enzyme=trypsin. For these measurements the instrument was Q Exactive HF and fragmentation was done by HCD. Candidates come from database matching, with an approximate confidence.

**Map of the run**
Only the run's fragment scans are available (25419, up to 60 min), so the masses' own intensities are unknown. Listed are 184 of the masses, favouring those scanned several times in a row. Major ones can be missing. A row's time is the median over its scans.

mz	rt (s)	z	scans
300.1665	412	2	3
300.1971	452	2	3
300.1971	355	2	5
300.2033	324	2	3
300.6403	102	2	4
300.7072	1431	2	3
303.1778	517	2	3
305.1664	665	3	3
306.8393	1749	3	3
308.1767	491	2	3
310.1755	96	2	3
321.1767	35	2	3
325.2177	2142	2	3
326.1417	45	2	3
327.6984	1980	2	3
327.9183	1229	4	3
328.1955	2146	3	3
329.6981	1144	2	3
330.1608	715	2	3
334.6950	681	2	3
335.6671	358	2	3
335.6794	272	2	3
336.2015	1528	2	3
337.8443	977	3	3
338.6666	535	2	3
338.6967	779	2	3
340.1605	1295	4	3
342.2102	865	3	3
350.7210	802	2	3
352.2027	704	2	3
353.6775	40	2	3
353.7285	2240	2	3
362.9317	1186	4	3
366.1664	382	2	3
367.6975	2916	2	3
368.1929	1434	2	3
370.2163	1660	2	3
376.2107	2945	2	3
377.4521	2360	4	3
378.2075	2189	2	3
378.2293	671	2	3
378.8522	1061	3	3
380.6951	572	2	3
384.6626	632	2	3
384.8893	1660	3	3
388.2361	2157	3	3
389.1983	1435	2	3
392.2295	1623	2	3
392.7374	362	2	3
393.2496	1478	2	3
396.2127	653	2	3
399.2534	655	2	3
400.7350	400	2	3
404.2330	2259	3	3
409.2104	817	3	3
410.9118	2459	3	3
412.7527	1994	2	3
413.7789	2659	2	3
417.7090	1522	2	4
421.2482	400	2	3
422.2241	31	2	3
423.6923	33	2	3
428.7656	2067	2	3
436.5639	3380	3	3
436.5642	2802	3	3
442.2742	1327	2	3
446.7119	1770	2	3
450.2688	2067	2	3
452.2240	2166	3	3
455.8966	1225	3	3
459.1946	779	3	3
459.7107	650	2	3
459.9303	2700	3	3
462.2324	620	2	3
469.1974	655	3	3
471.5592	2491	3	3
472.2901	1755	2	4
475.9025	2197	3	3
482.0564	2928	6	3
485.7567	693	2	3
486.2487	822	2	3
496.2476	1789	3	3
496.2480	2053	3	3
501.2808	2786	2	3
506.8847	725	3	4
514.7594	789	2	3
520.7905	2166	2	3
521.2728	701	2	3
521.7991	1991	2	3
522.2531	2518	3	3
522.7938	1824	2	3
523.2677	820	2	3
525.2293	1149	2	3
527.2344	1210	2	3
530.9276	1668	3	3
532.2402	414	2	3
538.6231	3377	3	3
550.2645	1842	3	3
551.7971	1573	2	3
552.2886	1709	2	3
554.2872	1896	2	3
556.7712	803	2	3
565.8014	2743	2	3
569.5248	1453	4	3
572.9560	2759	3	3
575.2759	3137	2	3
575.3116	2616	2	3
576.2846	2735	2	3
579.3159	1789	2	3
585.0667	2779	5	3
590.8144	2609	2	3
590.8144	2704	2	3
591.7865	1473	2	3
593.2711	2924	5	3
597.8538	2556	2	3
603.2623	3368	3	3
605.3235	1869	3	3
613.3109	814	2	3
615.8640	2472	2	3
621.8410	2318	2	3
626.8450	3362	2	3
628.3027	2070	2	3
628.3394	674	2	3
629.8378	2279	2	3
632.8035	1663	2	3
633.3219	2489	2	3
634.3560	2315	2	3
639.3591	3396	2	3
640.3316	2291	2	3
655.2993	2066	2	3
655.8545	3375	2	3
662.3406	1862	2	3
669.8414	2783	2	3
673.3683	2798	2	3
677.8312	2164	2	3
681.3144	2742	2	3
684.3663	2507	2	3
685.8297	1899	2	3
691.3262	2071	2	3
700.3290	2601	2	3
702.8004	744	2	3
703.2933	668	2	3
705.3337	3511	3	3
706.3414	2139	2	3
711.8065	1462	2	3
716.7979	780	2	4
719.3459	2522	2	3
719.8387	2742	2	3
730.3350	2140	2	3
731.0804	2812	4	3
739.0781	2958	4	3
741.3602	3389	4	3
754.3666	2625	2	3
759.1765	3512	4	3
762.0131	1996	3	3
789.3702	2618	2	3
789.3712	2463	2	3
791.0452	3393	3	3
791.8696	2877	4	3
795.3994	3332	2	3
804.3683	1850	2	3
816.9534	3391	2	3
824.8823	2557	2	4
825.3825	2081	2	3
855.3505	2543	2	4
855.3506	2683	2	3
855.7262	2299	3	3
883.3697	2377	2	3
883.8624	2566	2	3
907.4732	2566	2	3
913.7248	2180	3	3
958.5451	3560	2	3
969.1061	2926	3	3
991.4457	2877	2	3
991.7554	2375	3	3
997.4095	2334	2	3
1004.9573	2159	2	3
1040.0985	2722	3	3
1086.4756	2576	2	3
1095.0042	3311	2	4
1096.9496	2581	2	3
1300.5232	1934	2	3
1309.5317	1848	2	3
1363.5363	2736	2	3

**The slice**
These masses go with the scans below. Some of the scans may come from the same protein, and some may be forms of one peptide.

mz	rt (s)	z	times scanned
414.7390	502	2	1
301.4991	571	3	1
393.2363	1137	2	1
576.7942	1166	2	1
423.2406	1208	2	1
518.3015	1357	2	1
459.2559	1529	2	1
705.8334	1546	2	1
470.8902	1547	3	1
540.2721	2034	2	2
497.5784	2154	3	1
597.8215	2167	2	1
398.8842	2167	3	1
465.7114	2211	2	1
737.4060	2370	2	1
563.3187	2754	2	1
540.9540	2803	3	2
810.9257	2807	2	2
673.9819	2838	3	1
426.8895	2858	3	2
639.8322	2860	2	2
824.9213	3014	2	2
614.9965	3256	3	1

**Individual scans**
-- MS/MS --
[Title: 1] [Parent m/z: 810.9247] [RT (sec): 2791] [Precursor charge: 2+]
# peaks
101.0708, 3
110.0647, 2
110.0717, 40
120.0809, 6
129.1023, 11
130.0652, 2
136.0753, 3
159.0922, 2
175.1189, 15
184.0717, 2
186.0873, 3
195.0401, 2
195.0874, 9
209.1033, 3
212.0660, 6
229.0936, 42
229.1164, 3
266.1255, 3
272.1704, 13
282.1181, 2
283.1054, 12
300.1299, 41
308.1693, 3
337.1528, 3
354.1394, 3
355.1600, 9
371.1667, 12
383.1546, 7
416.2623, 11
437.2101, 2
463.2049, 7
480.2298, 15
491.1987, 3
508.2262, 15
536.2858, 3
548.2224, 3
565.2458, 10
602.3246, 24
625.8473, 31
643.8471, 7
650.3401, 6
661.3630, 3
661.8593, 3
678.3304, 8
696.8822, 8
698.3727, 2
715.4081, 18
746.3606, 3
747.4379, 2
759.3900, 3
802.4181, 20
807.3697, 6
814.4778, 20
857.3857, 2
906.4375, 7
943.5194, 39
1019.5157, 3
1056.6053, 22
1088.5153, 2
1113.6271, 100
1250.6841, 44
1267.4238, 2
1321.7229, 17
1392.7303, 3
What each peak is: 175.1189 [y1]; 416.2623 [y3]; 602.3246 [y5]; 715.4081 [y6]; 814.4778 [y7]; 943.5194 [y8]; 1056.6053 [y9]; 1113.6271 [y10]; 1250.6841 [y11]; 625.8473 [y11^2+]; 1321.7229 [y12]; 661.3630 [y12^2+]; 696.8822 [y13^2+]; 229.0936 [b2]; 300.1299 [b3]; 371.1667 [b4]; 508.2262 [b5]; 565.2458 [b6]; 678.3304 [b7]; 807.3697 [b8]; 906.4375 [b9]; 212.0660 [b2-17]; 282.1181 [b3-18]; 283.1054 [b3-17]; 354.1394 [b4-17]; 491.1987 [b5-17]; 548.2224 [b6-17]; 480.2298 [a5]; 650.3401 [a7]; 802.4181 [precursor-17^2+]; 186.0873 [internal NA]; 195.0874 [internal HG]; 209.1033 [internal AH]; 229.1164 [internal EV]; 266.1255 [internal AHG]; 308.1693 [internal HGI]; 101.0708 [Q immonium]; 110.0717 [H immonium]; 661.8593 [y12^2+ isotope]
ID: NNAAHGIEVIGEQLR (high, 99%)

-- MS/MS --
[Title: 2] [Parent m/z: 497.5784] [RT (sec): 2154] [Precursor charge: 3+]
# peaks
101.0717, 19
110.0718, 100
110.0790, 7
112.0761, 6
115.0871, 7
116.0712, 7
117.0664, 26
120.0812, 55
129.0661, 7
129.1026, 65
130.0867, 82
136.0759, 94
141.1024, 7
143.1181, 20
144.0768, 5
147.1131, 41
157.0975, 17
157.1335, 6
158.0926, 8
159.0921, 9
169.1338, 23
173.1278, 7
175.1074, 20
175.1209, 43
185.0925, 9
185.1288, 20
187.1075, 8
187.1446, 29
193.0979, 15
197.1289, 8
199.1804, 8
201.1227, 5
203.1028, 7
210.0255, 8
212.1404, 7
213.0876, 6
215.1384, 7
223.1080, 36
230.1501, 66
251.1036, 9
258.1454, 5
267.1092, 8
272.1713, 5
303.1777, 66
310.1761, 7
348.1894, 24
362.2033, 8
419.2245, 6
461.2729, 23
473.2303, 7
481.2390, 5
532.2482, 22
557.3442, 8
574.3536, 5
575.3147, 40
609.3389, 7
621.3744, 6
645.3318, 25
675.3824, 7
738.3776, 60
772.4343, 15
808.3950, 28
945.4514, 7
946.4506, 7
What each peak is: 175.1209 [y1]; 303.1777 [y2]; 532.2482 [y4]; 645.3318 [y5]; 808.3950 [y6]; 945.4514 [y7]; 473.2303 [y7^2+]; 203.1028 [b2]; 158.0926 [y1-17]; 185.0925 [b2-18]; 175.1074 [a2]; 481.2390 [internal TIEH]; 101.0717 [Q immonium]; 110.0718 [H immonium]; 136.0759 [Y immonium]; 946.4506 [y7 isotope]
ID: TTTIEHYINDQR (high, 99%)

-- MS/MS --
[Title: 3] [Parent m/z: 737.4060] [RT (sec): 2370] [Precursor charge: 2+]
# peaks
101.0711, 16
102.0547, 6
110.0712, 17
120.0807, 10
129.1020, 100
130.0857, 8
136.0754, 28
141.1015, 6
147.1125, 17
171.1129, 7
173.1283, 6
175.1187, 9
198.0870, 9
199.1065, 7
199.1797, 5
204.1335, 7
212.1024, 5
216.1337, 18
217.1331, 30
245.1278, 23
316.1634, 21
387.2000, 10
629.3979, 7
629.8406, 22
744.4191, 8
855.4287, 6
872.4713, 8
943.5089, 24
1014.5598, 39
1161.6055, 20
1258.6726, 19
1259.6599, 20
What each peak is: 147.1125 [y1]; 629.3979 [y5]; 744.4191 [y6]; 872.4713 [y7]; 943.5089 [y8]; 1014.5598 [y9]; 1161.6055 [y10]; 1258.6726 [y11]; 629.8406 [y11^2+]; 216.1337 [b2]; 129.1020 [y1-18]; 130.0857 [y1-17]; 199.1065 [b2-17]; 316.1634 [internal PFA]; 387.2000 [internal PFAA]; 101.0711 [Q immonium]; 120.0807 [F immonium]
ID: SKPFAAQDLQQLK (high, 99%)

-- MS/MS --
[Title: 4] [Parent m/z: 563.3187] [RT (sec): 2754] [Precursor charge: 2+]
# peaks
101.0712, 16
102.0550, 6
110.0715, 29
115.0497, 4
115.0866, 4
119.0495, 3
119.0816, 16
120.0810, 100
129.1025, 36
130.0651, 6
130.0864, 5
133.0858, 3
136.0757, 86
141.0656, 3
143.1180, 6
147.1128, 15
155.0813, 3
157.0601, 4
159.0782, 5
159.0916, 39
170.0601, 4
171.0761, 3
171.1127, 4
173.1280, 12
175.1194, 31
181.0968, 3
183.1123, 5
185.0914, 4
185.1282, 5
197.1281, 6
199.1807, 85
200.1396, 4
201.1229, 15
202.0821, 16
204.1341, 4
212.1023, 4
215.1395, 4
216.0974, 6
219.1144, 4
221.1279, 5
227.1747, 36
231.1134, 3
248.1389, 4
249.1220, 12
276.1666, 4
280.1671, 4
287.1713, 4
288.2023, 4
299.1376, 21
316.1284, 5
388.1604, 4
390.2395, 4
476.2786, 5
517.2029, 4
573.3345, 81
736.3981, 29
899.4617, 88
What each peak is: 175.1194 [y1]; 276.1666 [y2]; 476.2786 [y4]; 573.3345 [y5]; 287.1713 [y5^2+]; 736.3981 [y6]; 899.4617 [y7]; 227.1747 [b2]; 390.2395 [b3]; 199.1807 [a2]; 173.1280 [internal TV-28]; 183.1123 [internal TV-18]; 201.1229 [internal TV]; 136.0757 [Y immonium]
ID: LIYYPTVTR (high, 99%)

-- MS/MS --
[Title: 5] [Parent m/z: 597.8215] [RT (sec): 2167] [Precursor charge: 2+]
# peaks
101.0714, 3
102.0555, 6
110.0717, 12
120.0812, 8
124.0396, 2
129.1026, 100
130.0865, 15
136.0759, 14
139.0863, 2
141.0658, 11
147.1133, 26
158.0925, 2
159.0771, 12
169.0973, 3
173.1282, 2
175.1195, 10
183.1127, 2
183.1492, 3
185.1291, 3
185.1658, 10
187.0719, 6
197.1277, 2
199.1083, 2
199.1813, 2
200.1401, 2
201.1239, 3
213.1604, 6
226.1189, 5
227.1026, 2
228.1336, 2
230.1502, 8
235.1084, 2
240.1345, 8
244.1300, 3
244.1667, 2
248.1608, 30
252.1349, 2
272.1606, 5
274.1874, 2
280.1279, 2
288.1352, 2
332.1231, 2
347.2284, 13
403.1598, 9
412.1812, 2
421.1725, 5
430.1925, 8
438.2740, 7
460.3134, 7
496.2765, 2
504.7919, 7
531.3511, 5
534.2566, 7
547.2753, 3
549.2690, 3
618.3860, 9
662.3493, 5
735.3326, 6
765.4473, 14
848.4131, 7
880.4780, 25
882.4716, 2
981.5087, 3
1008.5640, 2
What each peak is: 147.1133 [y1]; 248.1608 [y2]; 347.2284 [y3]; 460.3134 [y4]; 531.3511 [y5]; 618.3860 [y6]; 765.4473 [y7]; 880.4780 [y8]; 1008.5640 [y9]; 504.7919 [y9^2+]; 187.0719 [b2]; 430.1925 [b4]; 735.3326 [b7]; 848.4131 [b8]; 129.1026 [y1-18]; 130.0865 [y1-17]; 230.1502 [y2-18]; 496.2765 [y9-17^2+]; 412.1812 [b4-18]; 280.1279 [b5-18^2+]; 159.0771 [a2]; 173.1282 [internal VT-28]; 183.1127 [internal VT-18]; 185.1291 [internal AL]; 185.1658 [internal LV-28]; 201.1239 [internal VT]; 213.1604 [internal LV]; 235.1084 [internal FS]; 244.1300 [internal KD]; 272.1606 [internal SAL]; 421.1725 [internal DFSA]; 102.0555 [E immonium]; 120.0812 [F immonium]
ID: GEKDFSALVTK (high, 99%)

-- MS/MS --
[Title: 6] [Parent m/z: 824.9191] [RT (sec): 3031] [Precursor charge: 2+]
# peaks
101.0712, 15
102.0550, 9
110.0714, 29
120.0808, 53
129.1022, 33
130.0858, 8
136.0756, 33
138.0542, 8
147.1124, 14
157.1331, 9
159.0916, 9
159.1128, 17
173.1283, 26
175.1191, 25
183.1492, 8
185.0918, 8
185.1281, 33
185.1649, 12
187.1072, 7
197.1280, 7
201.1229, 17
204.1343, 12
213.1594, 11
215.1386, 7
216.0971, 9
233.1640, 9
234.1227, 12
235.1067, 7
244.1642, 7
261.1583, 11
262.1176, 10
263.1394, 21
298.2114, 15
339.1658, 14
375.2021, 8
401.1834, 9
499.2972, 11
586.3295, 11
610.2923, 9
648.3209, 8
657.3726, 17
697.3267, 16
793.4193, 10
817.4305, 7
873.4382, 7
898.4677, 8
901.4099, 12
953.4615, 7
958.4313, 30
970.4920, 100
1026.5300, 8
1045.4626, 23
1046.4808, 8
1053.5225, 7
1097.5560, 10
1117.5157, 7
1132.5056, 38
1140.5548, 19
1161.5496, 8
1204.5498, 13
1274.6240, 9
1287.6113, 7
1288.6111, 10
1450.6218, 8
What each peak is: 175.1191 [y1]; 499.2972 [y4]; 586.3295 [y5]; 657.3726 [y6]; 873.4382 [y8]; 970.4920 [y9]; 1117.5157 [y10]; 1204.5498 [y11]; 185.1281 [b2]; 298.2114 [b3]; 953.4615 [y9-17]; 1053.5225 [y10-64]; 1140.5548 [y11-64]; 157.1331 [a2]; 101.0712 [Q immonium]; 102.0550 [E immonium]; 120.0808 [F immonium]
ID: IALFSM(ox)PSEASPVQR (high, 99%)

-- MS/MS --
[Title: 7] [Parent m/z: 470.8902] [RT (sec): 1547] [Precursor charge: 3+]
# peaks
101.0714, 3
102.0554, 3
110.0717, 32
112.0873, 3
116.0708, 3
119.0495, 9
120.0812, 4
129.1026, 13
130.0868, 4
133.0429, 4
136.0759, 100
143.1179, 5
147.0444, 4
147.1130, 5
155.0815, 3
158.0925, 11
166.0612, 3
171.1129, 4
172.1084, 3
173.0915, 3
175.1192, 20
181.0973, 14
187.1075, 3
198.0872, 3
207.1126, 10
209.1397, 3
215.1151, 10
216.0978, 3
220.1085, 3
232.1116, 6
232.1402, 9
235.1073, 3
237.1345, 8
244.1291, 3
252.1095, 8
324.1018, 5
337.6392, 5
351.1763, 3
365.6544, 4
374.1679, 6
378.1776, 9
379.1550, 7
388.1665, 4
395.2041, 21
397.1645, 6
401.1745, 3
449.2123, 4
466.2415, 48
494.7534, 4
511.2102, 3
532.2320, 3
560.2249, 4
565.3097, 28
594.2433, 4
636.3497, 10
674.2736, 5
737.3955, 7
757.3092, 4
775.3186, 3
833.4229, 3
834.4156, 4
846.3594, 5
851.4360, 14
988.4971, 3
What each peak is: 175.1192 [y1]; 232.1402 [y2]; 395.2041 [y3]; 466.2415 [y4]; 565.3097 [y5]; 636.3497 [y6]; 737.3955 [y7]; 851.4360 [y8]; 988.4971 [y9]; 494.7534 [y9^2+]; 324.1018 [b2]; 560.2249 [b4]; 674.2736 [b5]; 337.6392 [b5^2+]; 775.3186 [b6]; 388.1665 [b6^2+]; 846.3594 [b7]; 158.0925 [y1-17]; 215.1151 [y2-17]; 378.1776 [y3-17]; 449.2123 [y4-17]; 833.4229 [y8-18]; 834.4156 [y8-17]; 757.3092 [b6-18]; 379.1550 [b6-18^2+]; 532.2320 [a4]; 143.1179 [internal AV-28]; 155.0815 [internal TA-18]; 171.1129 [internal AV]; 173.0915 [internal TA]; 198.0872 [internal NT-18]; 207.1126 [internal AY-28]; 209.1397 [internal VH-28]; 216.0978 [internal NT]; 235.1073 [internal AY]; 237.1345 [internal VH]; 252.1095 [internal HN]; 351.1763 [internal VHN]; 397.1645 [internal C(cam)VH]; 511.2102 [internal C(cam)VHN]; 110.0717 [H immonium]; 112.0873 [R-17 immonium]; 133.0429 [C(cam) immonium]; 136.0759 [Y immonium]
ID: YC(cam)VHNTAVAYGR (high, 99%)

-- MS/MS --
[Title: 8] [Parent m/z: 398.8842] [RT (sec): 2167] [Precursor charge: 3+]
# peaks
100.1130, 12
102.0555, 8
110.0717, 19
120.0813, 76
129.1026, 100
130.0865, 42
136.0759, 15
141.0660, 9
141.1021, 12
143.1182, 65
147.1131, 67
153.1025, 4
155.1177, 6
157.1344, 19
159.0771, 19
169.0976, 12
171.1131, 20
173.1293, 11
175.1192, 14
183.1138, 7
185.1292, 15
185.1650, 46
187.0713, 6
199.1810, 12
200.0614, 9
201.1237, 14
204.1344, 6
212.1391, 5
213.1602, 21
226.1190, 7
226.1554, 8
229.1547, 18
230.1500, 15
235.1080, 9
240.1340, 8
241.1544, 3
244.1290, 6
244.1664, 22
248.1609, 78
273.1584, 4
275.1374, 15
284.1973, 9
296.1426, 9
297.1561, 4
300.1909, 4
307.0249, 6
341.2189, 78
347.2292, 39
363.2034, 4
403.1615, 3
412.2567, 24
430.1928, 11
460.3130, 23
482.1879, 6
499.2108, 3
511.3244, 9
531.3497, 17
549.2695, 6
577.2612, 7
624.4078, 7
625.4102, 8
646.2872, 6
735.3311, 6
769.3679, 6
The same neutral mass as scan 5, in a different charge state and at about the same time. Recurring here: scan 5's b2, b4, b7, y1, y2, y3, y4 and y5.
What each peak is: 147.1131 [y1]; 248.1609 [y2]; 347.2292 [y3]; 460.3130 [y4]; 531.3497 [y5]; 187.0713 [b2]; 430.1928 [b4]; 577.2612 [b5]; 735.3311 [b7]; 129.1026 [y1-18]; 130.0865 [y1-17]; 230.1500 [y2-18]; 297.1561 [b3-18]; 646.2872 [b6-18]; 159.0771 [a2]; 549.2695 [a5]; 284.1973 [internal ALV]; 102.0555 [E immonium]; 120.0813 [F immonium]
ID: GEKDFSALVTK (high, 99%)

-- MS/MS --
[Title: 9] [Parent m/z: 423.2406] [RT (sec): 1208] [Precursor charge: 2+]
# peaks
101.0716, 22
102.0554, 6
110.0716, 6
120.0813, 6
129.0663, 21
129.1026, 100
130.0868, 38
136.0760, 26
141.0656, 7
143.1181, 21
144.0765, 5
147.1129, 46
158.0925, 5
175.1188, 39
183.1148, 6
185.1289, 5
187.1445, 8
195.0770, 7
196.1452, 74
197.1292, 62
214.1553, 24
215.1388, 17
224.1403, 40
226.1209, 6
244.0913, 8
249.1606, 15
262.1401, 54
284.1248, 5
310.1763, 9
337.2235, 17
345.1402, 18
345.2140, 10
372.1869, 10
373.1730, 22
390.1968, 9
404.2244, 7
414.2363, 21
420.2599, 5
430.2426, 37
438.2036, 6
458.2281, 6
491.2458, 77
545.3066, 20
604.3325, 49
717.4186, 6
What each peak is: 147.1129 [y1]; 262.1401 [y2]; 390.1968 [y3]; 491.2458 [y4]; 604.3325 [y5]; 717.4186 [y6]; 129.1026 [y1-18]; 130.0868 [y1-17]; 372.1869 [y3-18]; 373.1730 [y3-17]; 224.1403 [b2-18]; 337.2235 [b3-18]; 101.0716 [a1]; 214.1553 [a2]; 414.2363 [precursor-18^2+]; 187.1445 [internal LT-28]; 197.1292 [internal LT-18]; 215.1388 [internal LT]; 244.0913 [internal QD]; 345.1402 [internal TQD]; 458.2281 [internal LTQD]
ID: QLLTQDK (high, 99%)

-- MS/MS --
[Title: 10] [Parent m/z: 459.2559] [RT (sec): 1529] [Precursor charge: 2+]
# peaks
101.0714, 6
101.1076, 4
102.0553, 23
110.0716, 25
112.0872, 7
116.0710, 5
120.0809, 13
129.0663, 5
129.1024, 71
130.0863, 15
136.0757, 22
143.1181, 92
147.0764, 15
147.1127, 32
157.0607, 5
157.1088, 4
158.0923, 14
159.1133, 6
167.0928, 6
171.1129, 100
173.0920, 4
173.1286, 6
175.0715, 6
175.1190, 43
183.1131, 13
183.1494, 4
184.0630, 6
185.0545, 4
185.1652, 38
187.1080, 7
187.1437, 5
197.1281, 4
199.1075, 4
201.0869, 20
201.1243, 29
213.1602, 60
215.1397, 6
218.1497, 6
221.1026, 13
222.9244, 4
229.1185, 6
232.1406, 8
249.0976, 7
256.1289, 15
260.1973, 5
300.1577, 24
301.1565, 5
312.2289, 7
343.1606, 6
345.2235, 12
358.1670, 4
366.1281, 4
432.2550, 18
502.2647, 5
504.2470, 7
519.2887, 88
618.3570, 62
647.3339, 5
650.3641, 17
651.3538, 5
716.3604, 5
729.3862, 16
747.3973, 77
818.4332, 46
What each peak is: 175.1190 [y1]; 232.1406 [y2]; 345.2235 [y3]; 432.2550 [y4]; 519.2887 [y5]; 618.3570 [y6]; 747.3973 [y7]; 818.4332 [y8]; 171.1129 [b2]; 300.1577 [b3]; 157.1088 [y1-18]; 158.0923 [y1-17]; 502.2647 [y5-17]; 729.3862 [y7-18]; 143.1181 [a2]; 147.0764 [internal SS-28]; 157.0607 [internal SS-18]; 159.1133 [internal VS-28]; 173.0920 [internal AE-28]; 173.1286 [internal SL-28]; 175.0715 [internal SS]; 183.1131 [internal SL-18]; 187.1080 [internal VS]; 201.0869 [internal AE]; 201.1243 [internal SL]; 229.1185 [internal EV]; 102.0553 [E immonium]; 112.0872 [R-17 immonium]
ID: VAEVSSLGR (high, 99%)

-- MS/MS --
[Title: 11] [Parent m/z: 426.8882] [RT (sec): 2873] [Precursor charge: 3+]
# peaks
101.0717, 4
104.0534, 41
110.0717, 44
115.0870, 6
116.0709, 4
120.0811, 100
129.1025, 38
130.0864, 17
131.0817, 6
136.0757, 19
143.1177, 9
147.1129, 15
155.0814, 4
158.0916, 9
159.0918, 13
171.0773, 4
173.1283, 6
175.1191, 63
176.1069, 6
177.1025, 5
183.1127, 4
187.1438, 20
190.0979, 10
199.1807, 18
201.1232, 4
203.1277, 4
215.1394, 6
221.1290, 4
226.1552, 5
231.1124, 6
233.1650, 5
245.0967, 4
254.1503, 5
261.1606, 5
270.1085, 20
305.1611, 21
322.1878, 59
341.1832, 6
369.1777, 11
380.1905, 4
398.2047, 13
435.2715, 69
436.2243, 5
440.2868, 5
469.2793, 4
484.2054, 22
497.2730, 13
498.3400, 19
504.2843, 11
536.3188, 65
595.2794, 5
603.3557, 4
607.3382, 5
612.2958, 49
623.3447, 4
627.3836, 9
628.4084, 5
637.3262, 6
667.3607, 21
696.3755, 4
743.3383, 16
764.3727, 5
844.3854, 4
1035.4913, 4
What each peak is: 175.1191 [y1]; 322.1878 [y2]; 435.2715 [y3]; 536.3188 [y4]; 667.3607 [y5]; 226.1552 [b2]; 398.2047 [b4]; 497.2730 [b5]; 612.2958 [b6]; 743.3383 [b7]; 844.3854 [b8]; 158.0916 [y1-17]; 305.1611 [y2-17]; 764.3727 [y6-18]; 1035.4913 [y9-18]; 380.1905 [b4-18]; 469.2793 [a5]; 155.0814 [internal PG]; 187.1438 [internal TI-28]; 215.1394 [internal TI]; 233.1650 [internal IF-28]; 261.1606 [internal IF]; 270.1085 [internal PGD]; 369.1777 [internal PGDV]; 484.2054 [internal PGDVD]; 104.0534 [M immonium]; 120.0811 [F immonium]
ID: KPGDVDMTIFR (high, 99%)

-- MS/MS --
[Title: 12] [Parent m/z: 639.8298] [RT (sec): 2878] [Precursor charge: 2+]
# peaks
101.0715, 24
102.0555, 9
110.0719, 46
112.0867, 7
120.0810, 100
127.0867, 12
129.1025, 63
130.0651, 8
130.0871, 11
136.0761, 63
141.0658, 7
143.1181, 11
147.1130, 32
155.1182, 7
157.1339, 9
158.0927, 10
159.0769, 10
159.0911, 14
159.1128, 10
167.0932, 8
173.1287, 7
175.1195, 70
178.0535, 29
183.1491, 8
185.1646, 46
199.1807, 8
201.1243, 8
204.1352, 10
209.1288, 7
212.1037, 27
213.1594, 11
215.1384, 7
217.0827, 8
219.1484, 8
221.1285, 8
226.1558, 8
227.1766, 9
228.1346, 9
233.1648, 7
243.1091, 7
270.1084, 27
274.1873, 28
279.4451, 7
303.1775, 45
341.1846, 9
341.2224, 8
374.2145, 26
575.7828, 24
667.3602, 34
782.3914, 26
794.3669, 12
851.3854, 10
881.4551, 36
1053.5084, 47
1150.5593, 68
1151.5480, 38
Same neutral mass as scan 11, in a different charge state and at about the same time. Recurring here: that scan's b2, y1 and y5.
What each peak is: 175.1195 [y1]; 667.3602 [y5]; 782.3914 [y6]; 881.4551 [y7]; 1053.5084 [y9]; 1150.5593 [y10]; 575.7828 [y10^2+]; 226.1558 [b2]; 158.0927 [y1-17]; 209.1288 [b2-17]; 270.1084 [internal PGD]; 112.0867 [R-17 immonium]; 120.0810 [F immonium]
ID: KPGDVDMTIFR (high, 99%)

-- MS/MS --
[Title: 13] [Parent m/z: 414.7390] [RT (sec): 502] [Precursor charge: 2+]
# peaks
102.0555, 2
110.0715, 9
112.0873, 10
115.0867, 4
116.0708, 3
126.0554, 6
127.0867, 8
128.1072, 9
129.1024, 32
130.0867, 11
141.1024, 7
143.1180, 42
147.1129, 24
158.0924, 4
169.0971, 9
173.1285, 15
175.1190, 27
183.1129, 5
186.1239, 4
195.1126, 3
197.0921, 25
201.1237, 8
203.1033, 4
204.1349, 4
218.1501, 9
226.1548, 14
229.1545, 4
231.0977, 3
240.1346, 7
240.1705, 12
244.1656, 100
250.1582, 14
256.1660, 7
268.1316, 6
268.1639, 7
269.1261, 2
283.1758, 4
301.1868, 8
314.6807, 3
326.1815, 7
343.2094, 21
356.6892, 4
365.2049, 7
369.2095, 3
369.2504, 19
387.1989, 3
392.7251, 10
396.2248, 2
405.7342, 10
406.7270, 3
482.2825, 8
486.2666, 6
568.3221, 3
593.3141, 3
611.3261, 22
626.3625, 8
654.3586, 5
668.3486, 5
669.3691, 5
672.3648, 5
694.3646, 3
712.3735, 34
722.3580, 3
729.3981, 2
What each peak is: 175.1190 [y1]; 343.2094 [y3]; 250.1582 [y4^2+]; 314.6807 [y5^2+]; 729.3981 [y6]; 365.2049 [y6^2+]; 201.1237 [b2]; 486.2666 [b4]; 654.3586 [b6]; 158.0924 [y1-17]; 326.1815 [y3-17]; 482.2825 [y4-17]; 611.3261 [y5-17]; 712.3735 [y6-17]; 356.6892 [y6-17^2+]; 183.1129 [b2-18]; 173.1285 [a2]; 626.3625 [a6]; 405.7342 [precursor-18^2+]; 387.1989 [internal TER]; 102.0555 [E immonium]; 112.0873 [R-17 immonium]
ID: VTERPAR (high, 99%)

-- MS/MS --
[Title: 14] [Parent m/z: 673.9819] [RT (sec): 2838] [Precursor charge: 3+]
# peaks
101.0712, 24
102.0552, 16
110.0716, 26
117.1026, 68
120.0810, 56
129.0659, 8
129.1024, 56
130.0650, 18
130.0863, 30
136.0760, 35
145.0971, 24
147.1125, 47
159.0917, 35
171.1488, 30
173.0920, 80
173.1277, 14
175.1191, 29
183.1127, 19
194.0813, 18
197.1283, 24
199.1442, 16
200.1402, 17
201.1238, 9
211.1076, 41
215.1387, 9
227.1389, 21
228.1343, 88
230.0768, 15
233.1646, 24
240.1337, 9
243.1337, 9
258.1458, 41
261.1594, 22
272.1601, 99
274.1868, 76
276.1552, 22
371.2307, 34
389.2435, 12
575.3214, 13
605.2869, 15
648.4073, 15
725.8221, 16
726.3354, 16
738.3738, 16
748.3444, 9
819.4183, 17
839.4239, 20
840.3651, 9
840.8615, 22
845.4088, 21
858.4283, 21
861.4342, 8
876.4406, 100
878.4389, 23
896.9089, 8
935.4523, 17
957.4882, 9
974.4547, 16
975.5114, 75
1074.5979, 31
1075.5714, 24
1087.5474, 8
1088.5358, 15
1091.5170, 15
What each peak is: 147.1125 [y1]; 276.1552 [y2]; 389.2435 [y3]; 575.3214 [y4]; 738.3738 [y5]; 839.4239 [y6]; 1091.5170 [y8]; 725.8221 [y11^2+]; 840.3651 [y13^2+]; 896.9089 [y14^2+]; 228.1343 [b2]; 129.1024 [y1-18]; 130.0863 [y1-17]; 258.1458 [y2-18]; 371.2307 [y3-18]; 211.1076 [b2-17]; 200.1402 [a2]; 101.0712 [Q immonium]; 102.0552 [E immonium]; 110.0716 [H immonium]; 136.0760 [Y immonium]; 159.0917 [W immonium]
ID: VQLNDTEEDHTYWLEK (high, 99%)
Probably co-isolated: TAVVVGTITDDVR, charge 2, m/z 673.37; its peaks: 173.0920 [b2]; 175.1191 [y1]; 272.1601 [b3]; 274.1868 [y2]; 605.2869 [y5]; 819.4183 [y7]; 876.4406 [y8]; 975.5114 [y9]

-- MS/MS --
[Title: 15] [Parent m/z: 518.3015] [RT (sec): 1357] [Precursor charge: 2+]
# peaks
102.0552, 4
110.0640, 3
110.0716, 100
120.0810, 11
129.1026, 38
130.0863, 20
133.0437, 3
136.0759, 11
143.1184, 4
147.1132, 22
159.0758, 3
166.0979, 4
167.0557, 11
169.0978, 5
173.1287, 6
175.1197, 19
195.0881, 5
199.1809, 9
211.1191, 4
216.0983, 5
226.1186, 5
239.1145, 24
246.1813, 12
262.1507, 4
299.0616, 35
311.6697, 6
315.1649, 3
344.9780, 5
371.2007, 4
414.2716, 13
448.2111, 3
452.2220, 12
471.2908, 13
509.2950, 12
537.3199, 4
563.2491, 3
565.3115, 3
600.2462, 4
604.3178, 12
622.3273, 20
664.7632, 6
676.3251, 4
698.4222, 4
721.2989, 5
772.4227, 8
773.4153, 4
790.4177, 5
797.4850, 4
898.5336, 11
What each peak is: 147.1132 [y1]; 246.1813 [y2]; 414.2716 [y4]; 471.2908 [y5]; 698.4222 [y7]; 797.4850 [y8]; 898.5336 [y9]; 239.1145 [b2]; 452.2220 [b4]; 565.3115 [b5]; 622.3273 [b6]; 311.6697 [b6^2+]; 790.4177 [b8]; 129.1026 [y1-18]; 130.0863 [y1-17]; 604.3178 [b6-18]; 772.4227 [b8-18]; 211.1191 [a2]; 509.2950 [precursor-18^2+]; 169.0978 [internal PA]; 226.1186 [internal GPA]; 315.1649 [internal TVN]; 110.0716 [H immonium]
ID: HTVNIGPAVK (high, 99%)

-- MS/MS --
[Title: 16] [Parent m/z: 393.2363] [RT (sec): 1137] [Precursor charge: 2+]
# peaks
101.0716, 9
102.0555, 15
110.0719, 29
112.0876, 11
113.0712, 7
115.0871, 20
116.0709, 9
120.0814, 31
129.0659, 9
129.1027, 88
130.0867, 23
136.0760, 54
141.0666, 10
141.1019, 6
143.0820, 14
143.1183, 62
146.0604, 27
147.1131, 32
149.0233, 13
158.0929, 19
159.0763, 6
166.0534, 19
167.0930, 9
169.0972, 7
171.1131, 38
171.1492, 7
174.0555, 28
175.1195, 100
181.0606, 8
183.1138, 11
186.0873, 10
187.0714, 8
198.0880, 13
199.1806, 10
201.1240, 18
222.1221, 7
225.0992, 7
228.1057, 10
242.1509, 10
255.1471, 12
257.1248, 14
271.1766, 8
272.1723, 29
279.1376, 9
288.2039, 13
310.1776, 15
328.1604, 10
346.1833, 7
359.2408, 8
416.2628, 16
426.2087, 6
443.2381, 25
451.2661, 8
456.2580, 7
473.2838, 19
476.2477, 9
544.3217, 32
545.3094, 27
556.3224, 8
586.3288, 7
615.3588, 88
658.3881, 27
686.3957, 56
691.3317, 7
What each peak is: 175.1195 [y1]; 288.2039 [y2]; 359.2408 [y3]; 473.2838 [y4]; 544.3217 [y5]; 615.3588 [y6]; 686.3957 [y7]; 171.1131 [b2]; 242.1509 [b3]; 158.0929 [y1-17]; 271.1766 [y2-17]; 456.2580 [y4-17]; 143.1183 [a2]; 257.1248 [internal AAN]; 328.1604 [internal AAAN]; 112.0876 [R-17 immonium]
ID: VAAANALR (high, 99%)

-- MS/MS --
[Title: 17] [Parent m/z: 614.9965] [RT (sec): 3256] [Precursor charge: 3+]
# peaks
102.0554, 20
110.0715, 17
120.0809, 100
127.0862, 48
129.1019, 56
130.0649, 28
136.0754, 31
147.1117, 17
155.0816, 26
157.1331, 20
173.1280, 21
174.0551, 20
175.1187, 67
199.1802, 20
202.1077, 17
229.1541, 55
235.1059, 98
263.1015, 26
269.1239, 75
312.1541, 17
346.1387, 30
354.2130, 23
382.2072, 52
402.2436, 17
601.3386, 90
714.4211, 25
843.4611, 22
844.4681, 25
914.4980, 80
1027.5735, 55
What each peak is: 175.1187 [y1]; 402.2436 [y3]; 601.3386 [y5]; 714.4211 [y6]; 843.4611 [y7]; 914.4980 [y8]; 1027.5735 [y9]; 263.1015 [b2]; 346.1387 [b3-18]; 235.1059 [a2]; 127.0862 [internal PG-28]; 155.0816 [internal PG]; 269.1239 [internal PGN]; 382.2072 [internal PGNI]; 102.0554 [E immonium]; 120.0809 [F immonium]
ID: DFTAPGNIIAEIAQLNR (high, 99%)

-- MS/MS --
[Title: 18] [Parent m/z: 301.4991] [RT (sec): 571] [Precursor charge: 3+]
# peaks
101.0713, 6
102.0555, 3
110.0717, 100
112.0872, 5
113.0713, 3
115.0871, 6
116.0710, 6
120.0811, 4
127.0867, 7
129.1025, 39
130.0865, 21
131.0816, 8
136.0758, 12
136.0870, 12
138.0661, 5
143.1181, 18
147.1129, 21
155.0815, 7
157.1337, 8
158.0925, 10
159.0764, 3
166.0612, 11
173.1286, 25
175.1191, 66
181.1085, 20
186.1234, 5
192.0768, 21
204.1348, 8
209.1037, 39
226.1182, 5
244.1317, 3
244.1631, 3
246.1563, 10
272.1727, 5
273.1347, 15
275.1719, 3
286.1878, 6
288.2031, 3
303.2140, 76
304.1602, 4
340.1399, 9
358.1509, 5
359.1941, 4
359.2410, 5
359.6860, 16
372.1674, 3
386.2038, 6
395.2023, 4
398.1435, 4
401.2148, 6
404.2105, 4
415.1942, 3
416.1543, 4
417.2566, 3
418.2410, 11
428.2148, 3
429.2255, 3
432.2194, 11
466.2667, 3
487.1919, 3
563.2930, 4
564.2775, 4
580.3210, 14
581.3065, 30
What each peak is: 175.1191 [y1]; 359.6860 [y6^2+]; 395.2023 [y7^2+]; 581.3065 [b6]; 158.0925 [y1-17]; 564.2775 [y5-17]; 386.2038 [y7-18^2+]; 563.2930 [b6-18]; 157.1337 [a2]; 110.0717 [H immonium]; 112.0872 [R-17 immonium]; 120.0811 [F immonium]
ID: IAHGTTFR (high, 98%)

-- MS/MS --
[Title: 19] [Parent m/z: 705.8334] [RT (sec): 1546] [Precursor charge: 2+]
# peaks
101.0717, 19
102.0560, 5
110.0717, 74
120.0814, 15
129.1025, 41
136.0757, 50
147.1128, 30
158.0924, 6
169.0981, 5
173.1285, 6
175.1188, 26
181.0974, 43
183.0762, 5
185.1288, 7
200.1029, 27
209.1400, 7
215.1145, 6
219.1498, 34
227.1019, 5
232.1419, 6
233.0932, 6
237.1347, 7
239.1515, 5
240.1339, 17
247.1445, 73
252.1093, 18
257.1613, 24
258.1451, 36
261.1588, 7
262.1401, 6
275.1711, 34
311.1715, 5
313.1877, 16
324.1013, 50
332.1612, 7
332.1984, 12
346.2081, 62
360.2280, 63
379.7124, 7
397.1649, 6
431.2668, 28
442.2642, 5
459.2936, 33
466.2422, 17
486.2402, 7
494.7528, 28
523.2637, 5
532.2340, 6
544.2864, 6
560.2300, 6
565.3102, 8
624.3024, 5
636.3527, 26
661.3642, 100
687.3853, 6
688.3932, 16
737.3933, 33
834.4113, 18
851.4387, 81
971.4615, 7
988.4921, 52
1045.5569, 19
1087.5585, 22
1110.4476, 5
Same neutral mass as scan 7, in a different charge state and at about the same time. Recurring here: that scan's y2, y4, y5, y6, y7, y8, y9 and y9^2+.
What each peak is: 175.1188 [y1]; 232.1419 [y2]; 466.2422 [y4]; 565.3102 [y5]; 636.3527 [y6]; 737.3933 [y7]; 851.4387 [y8]; 988.4921 [y9]; 494.7528 [y9^2+]; 1087.5585 [y10]; 544.2864 [y10^2+]; 624.3024 [y11^2+]; 324.1013 [b2]; 560.2300 [b4]; 158.0924 [y1-17]; 215.1145 [y2-17]; 834.4113 [y8-17]; 486.2402 [y9-17^2+]; 532.2340 [a4]; 397.1649 [internal C(cam)VH]; 110.0717 [H immonium]; 136.0757 [Y immonium]
ID: YC(cam)VHNTAVAYGR (high, 99%)

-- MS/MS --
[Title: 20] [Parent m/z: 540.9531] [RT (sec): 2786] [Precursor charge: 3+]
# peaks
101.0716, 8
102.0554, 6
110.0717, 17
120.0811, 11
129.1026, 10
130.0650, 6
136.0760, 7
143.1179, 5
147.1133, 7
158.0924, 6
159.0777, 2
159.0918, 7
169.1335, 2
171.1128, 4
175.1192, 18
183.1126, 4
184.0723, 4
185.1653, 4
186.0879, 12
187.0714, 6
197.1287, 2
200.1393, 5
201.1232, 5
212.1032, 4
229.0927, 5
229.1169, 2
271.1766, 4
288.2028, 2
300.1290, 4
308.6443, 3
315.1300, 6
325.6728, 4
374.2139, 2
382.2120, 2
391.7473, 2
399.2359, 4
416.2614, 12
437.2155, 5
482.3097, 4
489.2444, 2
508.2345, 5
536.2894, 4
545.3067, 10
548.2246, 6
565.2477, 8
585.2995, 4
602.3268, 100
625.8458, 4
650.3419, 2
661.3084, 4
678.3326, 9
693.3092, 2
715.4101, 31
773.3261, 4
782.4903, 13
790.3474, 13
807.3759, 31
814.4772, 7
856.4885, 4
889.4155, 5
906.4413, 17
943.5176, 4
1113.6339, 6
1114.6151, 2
Same neutral mass as scan 1, in a different charge state and at about the same time. Recurring here: that scan's y1, y3, y5, y6, y7, y8, y10 and y11^2+.
What each peak is: 175.1192 [y1]; 288.2028 [y2]; 416.2614 [y3]; 545.3067 [y4]; 602.3268 [y5]; 715.4101 [y6]; 814.4772 [y7]; 943.5176 [y8]; 1113.6339 [y10]; 625.8458 [y11^2+]; 229.0927 [b2]; 300.1290 [b3]; 565.2477 [b6]; 678.3326 [b7]; 807.3759 [b8]; 906.4413 [b9]; 158.0924 [y1-17]; 271.1766 [y2-17]; 399.2359 [y3-17]; 585.2995 [y5-17]; 548.2246 [b6-17]; 661.3084 [b7-17]; 790.3474 [b8-17]; 889.4155 [b9-17]; 143.1179 [internal GI-28]; 159.0777 [internal GE-28]; 171.1128 [internal GI]; 186.0879 [internal NA]; 187.0714 [internal GE]; 201.1232 [internal EV-28]; 229.1169 [internal EV]; 315.1300 [internal GEQ]; 437.2155 [internal HGIE]; 101.0716 [Q immonium]; 102.0554 [E immonium]; 110.0717 [H immonium]
ID: NNAAHGIEVIGEQLR (high, 99%)

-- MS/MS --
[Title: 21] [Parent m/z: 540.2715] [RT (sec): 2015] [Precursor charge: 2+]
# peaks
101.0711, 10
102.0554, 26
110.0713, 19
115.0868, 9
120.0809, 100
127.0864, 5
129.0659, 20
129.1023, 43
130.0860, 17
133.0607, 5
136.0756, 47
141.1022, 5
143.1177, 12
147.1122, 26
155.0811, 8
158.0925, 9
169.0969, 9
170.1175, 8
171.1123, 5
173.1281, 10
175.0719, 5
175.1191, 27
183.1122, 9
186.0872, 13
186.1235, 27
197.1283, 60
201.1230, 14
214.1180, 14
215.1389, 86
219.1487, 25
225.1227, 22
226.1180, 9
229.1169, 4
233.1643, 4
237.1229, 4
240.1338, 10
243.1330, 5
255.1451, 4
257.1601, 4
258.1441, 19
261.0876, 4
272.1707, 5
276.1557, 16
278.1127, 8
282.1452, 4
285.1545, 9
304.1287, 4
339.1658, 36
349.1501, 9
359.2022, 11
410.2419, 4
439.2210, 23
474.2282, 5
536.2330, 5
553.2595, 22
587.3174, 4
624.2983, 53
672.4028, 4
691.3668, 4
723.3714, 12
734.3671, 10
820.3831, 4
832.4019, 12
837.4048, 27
What each peak is: 147.1122 [y1]; 276.1557 [y2]; 439.2210 [y3]; 553.2595 [y4]; 624.2983 [y5]; 723.3714 [y6]; 837.4048 [y7]; 243.1330 [b2]; 129.1023 [y1-18]; 130.0860 [y1-17]; 258.1441 [y2-18]; 536.2330 [y4-17]; 820.3831 [y7-17]; 225.1227 [b2-18]; 339.1658 [b3-18]; 102.0554 [a1]; 215.1389 [a2]; 143.1177 [internal VA-28]; 158.0925 [internal AN-28]; 171.1123 [internal VA]; 186.0872 [internal AN]; 186.1235 [internal NV-28]; 214.1180 [internal NV]; 278.1127 [internal NY]; 285.1545 [internal NVA]; 349.1501 [internal ANY]; 136.0756 [Y immonium]
ID: EINVANYEK (high, 99%)

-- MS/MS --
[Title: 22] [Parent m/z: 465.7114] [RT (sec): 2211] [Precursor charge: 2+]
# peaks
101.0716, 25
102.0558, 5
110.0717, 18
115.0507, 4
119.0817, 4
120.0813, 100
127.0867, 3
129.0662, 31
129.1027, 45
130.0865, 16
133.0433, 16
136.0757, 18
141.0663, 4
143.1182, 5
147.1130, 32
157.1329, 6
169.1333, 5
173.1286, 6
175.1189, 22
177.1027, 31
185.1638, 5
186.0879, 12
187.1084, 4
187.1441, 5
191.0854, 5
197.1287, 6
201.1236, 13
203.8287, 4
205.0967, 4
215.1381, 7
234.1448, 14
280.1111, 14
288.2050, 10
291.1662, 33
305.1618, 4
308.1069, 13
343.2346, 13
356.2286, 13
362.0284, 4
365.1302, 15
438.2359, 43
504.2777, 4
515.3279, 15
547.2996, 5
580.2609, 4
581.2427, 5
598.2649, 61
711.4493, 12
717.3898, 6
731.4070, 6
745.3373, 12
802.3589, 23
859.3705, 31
What each peak is: 147.1130 [y1]; 234.1448 [y2]; 291.1662 [y3]; 438.2359 [y4]; 598.2649 [y5]; 745.3373 [y6]; 802.3589 [y7]; 859.3705 [y8]; 129.0662 [b2]; 186.0879 [b3]; 129.1027 [y1-18]; 130.0865 [y1-17]; 580.2609 [y5-18]; 581.2427 [y5-17]; 101.0716 [a2]; 115.0507 [internal GG]; 177.1027 [internal GF-28]; 205.0967 [internal GF]; 280.1111 [internal FC(cam)-28]; 308.1069 [internal FC(cam)]; 365.1302 [internal GFC(cam)]; 120.0813 [F immonium]; 133.0433 [C(cam) immonium]
ID: AGGFC(cam)FGSK (high, 99%)

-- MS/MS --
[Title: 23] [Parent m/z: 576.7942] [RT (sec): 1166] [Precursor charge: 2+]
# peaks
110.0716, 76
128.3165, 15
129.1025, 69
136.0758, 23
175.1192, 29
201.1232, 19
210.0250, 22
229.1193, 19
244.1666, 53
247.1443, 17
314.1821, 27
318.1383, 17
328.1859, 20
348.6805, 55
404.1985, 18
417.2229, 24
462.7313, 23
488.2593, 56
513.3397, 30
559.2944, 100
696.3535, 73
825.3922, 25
What each peak is: 175.1192 [y1]; 417.2229 [y4]; 488.2593 [y5]; 559.2944 [y6]; 696.3535 [y7]; 348.6805 [y7^2+]; 825.3922 [y8]; 462.7313 [y9^2+]; 229.1193 [b2]; 328.1859 [b3]; 404.1985 [y8-18^2+]; 201.1232 [a2]; 110.0716 [H immonium]
ID: IDVEHAAGQGR (high, 99%)

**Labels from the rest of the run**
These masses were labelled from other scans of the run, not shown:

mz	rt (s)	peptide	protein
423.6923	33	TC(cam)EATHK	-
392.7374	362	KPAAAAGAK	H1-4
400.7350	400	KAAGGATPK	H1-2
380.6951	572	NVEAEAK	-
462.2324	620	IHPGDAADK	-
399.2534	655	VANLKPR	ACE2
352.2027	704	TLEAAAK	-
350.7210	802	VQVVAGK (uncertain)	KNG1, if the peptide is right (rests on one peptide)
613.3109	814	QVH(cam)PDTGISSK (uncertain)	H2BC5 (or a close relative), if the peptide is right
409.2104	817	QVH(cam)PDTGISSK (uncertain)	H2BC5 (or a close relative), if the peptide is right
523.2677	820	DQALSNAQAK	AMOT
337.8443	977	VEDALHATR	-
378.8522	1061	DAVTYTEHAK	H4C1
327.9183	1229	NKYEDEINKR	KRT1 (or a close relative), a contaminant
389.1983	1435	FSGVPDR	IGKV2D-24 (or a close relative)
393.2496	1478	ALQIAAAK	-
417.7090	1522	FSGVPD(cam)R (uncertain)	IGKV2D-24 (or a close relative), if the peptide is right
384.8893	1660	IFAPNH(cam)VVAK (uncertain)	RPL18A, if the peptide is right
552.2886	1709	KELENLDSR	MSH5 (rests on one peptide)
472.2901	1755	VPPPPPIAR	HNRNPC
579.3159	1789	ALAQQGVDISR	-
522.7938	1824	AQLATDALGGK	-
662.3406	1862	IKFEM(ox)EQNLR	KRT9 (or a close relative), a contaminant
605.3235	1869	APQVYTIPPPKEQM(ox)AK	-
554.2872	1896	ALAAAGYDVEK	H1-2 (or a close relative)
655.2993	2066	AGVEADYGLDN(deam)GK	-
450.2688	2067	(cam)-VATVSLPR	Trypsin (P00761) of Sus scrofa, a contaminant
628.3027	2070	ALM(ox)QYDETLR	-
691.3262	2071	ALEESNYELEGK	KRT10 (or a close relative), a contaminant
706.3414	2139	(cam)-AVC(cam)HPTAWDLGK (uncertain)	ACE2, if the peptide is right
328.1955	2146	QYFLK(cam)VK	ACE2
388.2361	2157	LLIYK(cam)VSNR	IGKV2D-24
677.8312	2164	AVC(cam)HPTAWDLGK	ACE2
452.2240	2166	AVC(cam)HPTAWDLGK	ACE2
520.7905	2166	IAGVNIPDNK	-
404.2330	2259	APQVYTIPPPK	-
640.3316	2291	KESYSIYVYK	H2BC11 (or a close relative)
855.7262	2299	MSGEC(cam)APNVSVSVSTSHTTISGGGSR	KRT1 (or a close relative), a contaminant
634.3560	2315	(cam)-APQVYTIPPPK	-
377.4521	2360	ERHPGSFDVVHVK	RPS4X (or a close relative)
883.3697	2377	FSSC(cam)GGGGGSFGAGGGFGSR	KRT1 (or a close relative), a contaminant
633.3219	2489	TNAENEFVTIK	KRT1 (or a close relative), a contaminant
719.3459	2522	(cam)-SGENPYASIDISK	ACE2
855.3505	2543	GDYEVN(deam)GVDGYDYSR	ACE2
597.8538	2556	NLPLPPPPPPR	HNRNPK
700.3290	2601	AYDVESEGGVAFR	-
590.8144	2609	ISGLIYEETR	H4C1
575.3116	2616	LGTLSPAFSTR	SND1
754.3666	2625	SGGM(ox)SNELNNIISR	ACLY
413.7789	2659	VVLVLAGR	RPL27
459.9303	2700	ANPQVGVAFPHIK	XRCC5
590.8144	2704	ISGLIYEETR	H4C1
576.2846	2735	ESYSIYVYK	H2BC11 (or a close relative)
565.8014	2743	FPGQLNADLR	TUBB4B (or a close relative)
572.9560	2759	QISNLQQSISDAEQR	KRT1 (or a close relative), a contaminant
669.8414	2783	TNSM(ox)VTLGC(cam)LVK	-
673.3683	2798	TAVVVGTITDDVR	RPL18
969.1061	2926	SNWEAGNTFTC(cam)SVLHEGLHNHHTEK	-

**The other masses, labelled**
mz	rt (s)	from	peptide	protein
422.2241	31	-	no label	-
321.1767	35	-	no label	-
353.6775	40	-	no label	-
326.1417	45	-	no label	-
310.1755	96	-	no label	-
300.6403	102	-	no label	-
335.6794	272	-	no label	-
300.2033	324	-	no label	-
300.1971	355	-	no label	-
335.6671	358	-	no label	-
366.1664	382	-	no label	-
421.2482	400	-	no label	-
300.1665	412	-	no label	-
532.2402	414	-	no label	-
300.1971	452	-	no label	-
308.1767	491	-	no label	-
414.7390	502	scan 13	VTERPAR	-
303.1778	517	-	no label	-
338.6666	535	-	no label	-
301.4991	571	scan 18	IAHGTTFR	-
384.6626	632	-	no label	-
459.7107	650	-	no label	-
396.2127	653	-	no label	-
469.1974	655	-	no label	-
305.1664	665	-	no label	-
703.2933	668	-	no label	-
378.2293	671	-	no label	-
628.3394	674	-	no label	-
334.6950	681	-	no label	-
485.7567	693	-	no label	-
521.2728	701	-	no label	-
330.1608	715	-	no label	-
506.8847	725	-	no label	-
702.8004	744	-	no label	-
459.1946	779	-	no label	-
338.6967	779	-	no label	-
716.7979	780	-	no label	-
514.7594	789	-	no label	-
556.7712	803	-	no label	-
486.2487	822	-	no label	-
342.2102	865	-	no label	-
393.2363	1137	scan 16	VAAANALR	-
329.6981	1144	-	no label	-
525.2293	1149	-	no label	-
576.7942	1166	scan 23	IDVEHAAGQGR	-
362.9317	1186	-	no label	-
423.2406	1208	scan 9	QLLTQDK	-
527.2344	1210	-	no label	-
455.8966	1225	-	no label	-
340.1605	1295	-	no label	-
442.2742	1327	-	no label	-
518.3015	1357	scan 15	HTVNIGPAVK	-
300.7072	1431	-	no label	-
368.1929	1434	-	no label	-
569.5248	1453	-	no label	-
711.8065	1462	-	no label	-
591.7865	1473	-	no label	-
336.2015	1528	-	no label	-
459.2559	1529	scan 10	VAEVSSLGR	-
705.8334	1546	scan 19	YC(cam)VHNTAVAYGR	-
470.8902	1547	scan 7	YC(cam)VHNTAVAYGR	-
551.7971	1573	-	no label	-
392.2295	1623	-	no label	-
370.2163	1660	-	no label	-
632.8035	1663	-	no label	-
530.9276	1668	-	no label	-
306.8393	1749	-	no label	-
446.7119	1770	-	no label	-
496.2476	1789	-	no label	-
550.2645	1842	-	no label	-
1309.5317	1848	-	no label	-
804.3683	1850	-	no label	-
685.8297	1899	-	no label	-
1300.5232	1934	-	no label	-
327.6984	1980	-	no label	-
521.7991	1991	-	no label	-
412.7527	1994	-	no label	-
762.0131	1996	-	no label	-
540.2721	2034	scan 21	EINVANYEK	-
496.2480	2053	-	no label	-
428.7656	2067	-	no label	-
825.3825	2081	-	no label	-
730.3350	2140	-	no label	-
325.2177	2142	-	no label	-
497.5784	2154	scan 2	TTTIEHYINDQR	-
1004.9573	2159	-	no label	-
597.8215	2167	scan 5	GEKDFSALVTK	-
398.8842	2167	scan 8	GEKDFSALVTK	-
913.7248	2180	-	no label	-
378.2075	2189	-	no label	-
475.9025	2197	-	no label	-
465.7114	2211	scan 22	AGGFC(cam)FGSK	-
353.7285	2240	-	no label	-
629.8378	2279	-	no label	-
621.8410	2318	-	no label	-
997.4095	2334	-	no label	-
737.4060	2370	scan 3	SKPFAAQDLQQLK	-
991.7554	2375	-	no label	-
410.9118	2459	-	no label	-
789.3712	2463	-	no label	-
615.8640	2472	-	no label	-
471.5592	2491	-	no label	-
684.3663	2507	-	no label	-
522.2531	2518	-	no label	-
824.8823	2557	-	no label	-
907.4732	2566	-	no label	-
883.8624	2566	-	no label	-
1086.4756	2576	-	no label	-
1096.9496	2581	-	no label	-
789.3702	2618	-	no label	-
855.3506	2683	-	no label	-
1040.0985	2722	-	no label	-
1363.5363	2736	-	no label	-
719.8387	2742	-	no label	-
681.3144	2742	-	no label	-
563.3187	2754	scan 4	LIYYPTVTR	-
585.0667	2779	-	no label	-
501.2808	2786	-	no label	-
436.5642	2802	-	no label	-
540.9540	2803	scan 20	NNAAHGIEVIGEQLR	-
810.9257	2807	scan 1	NNAAHGIEVIGEQLR	-
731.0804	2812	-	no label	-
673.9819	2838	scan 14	VQLNDTEEDHTYWLEK	-
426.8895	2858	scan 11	KPGDVDMTIFR	-
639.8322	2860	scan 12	KPGDVDMTIFR	-
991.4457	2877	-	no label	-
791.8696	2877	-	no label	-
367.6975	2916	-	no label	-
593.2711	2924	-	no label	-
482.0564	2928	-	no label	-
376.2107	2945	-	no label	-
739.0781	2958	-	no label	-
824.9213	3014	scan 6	IALFSM(ox)PSEASPVQR	-
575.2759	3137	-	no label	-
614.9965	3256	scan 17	DFTAPGNIIAEIAQLNR	-
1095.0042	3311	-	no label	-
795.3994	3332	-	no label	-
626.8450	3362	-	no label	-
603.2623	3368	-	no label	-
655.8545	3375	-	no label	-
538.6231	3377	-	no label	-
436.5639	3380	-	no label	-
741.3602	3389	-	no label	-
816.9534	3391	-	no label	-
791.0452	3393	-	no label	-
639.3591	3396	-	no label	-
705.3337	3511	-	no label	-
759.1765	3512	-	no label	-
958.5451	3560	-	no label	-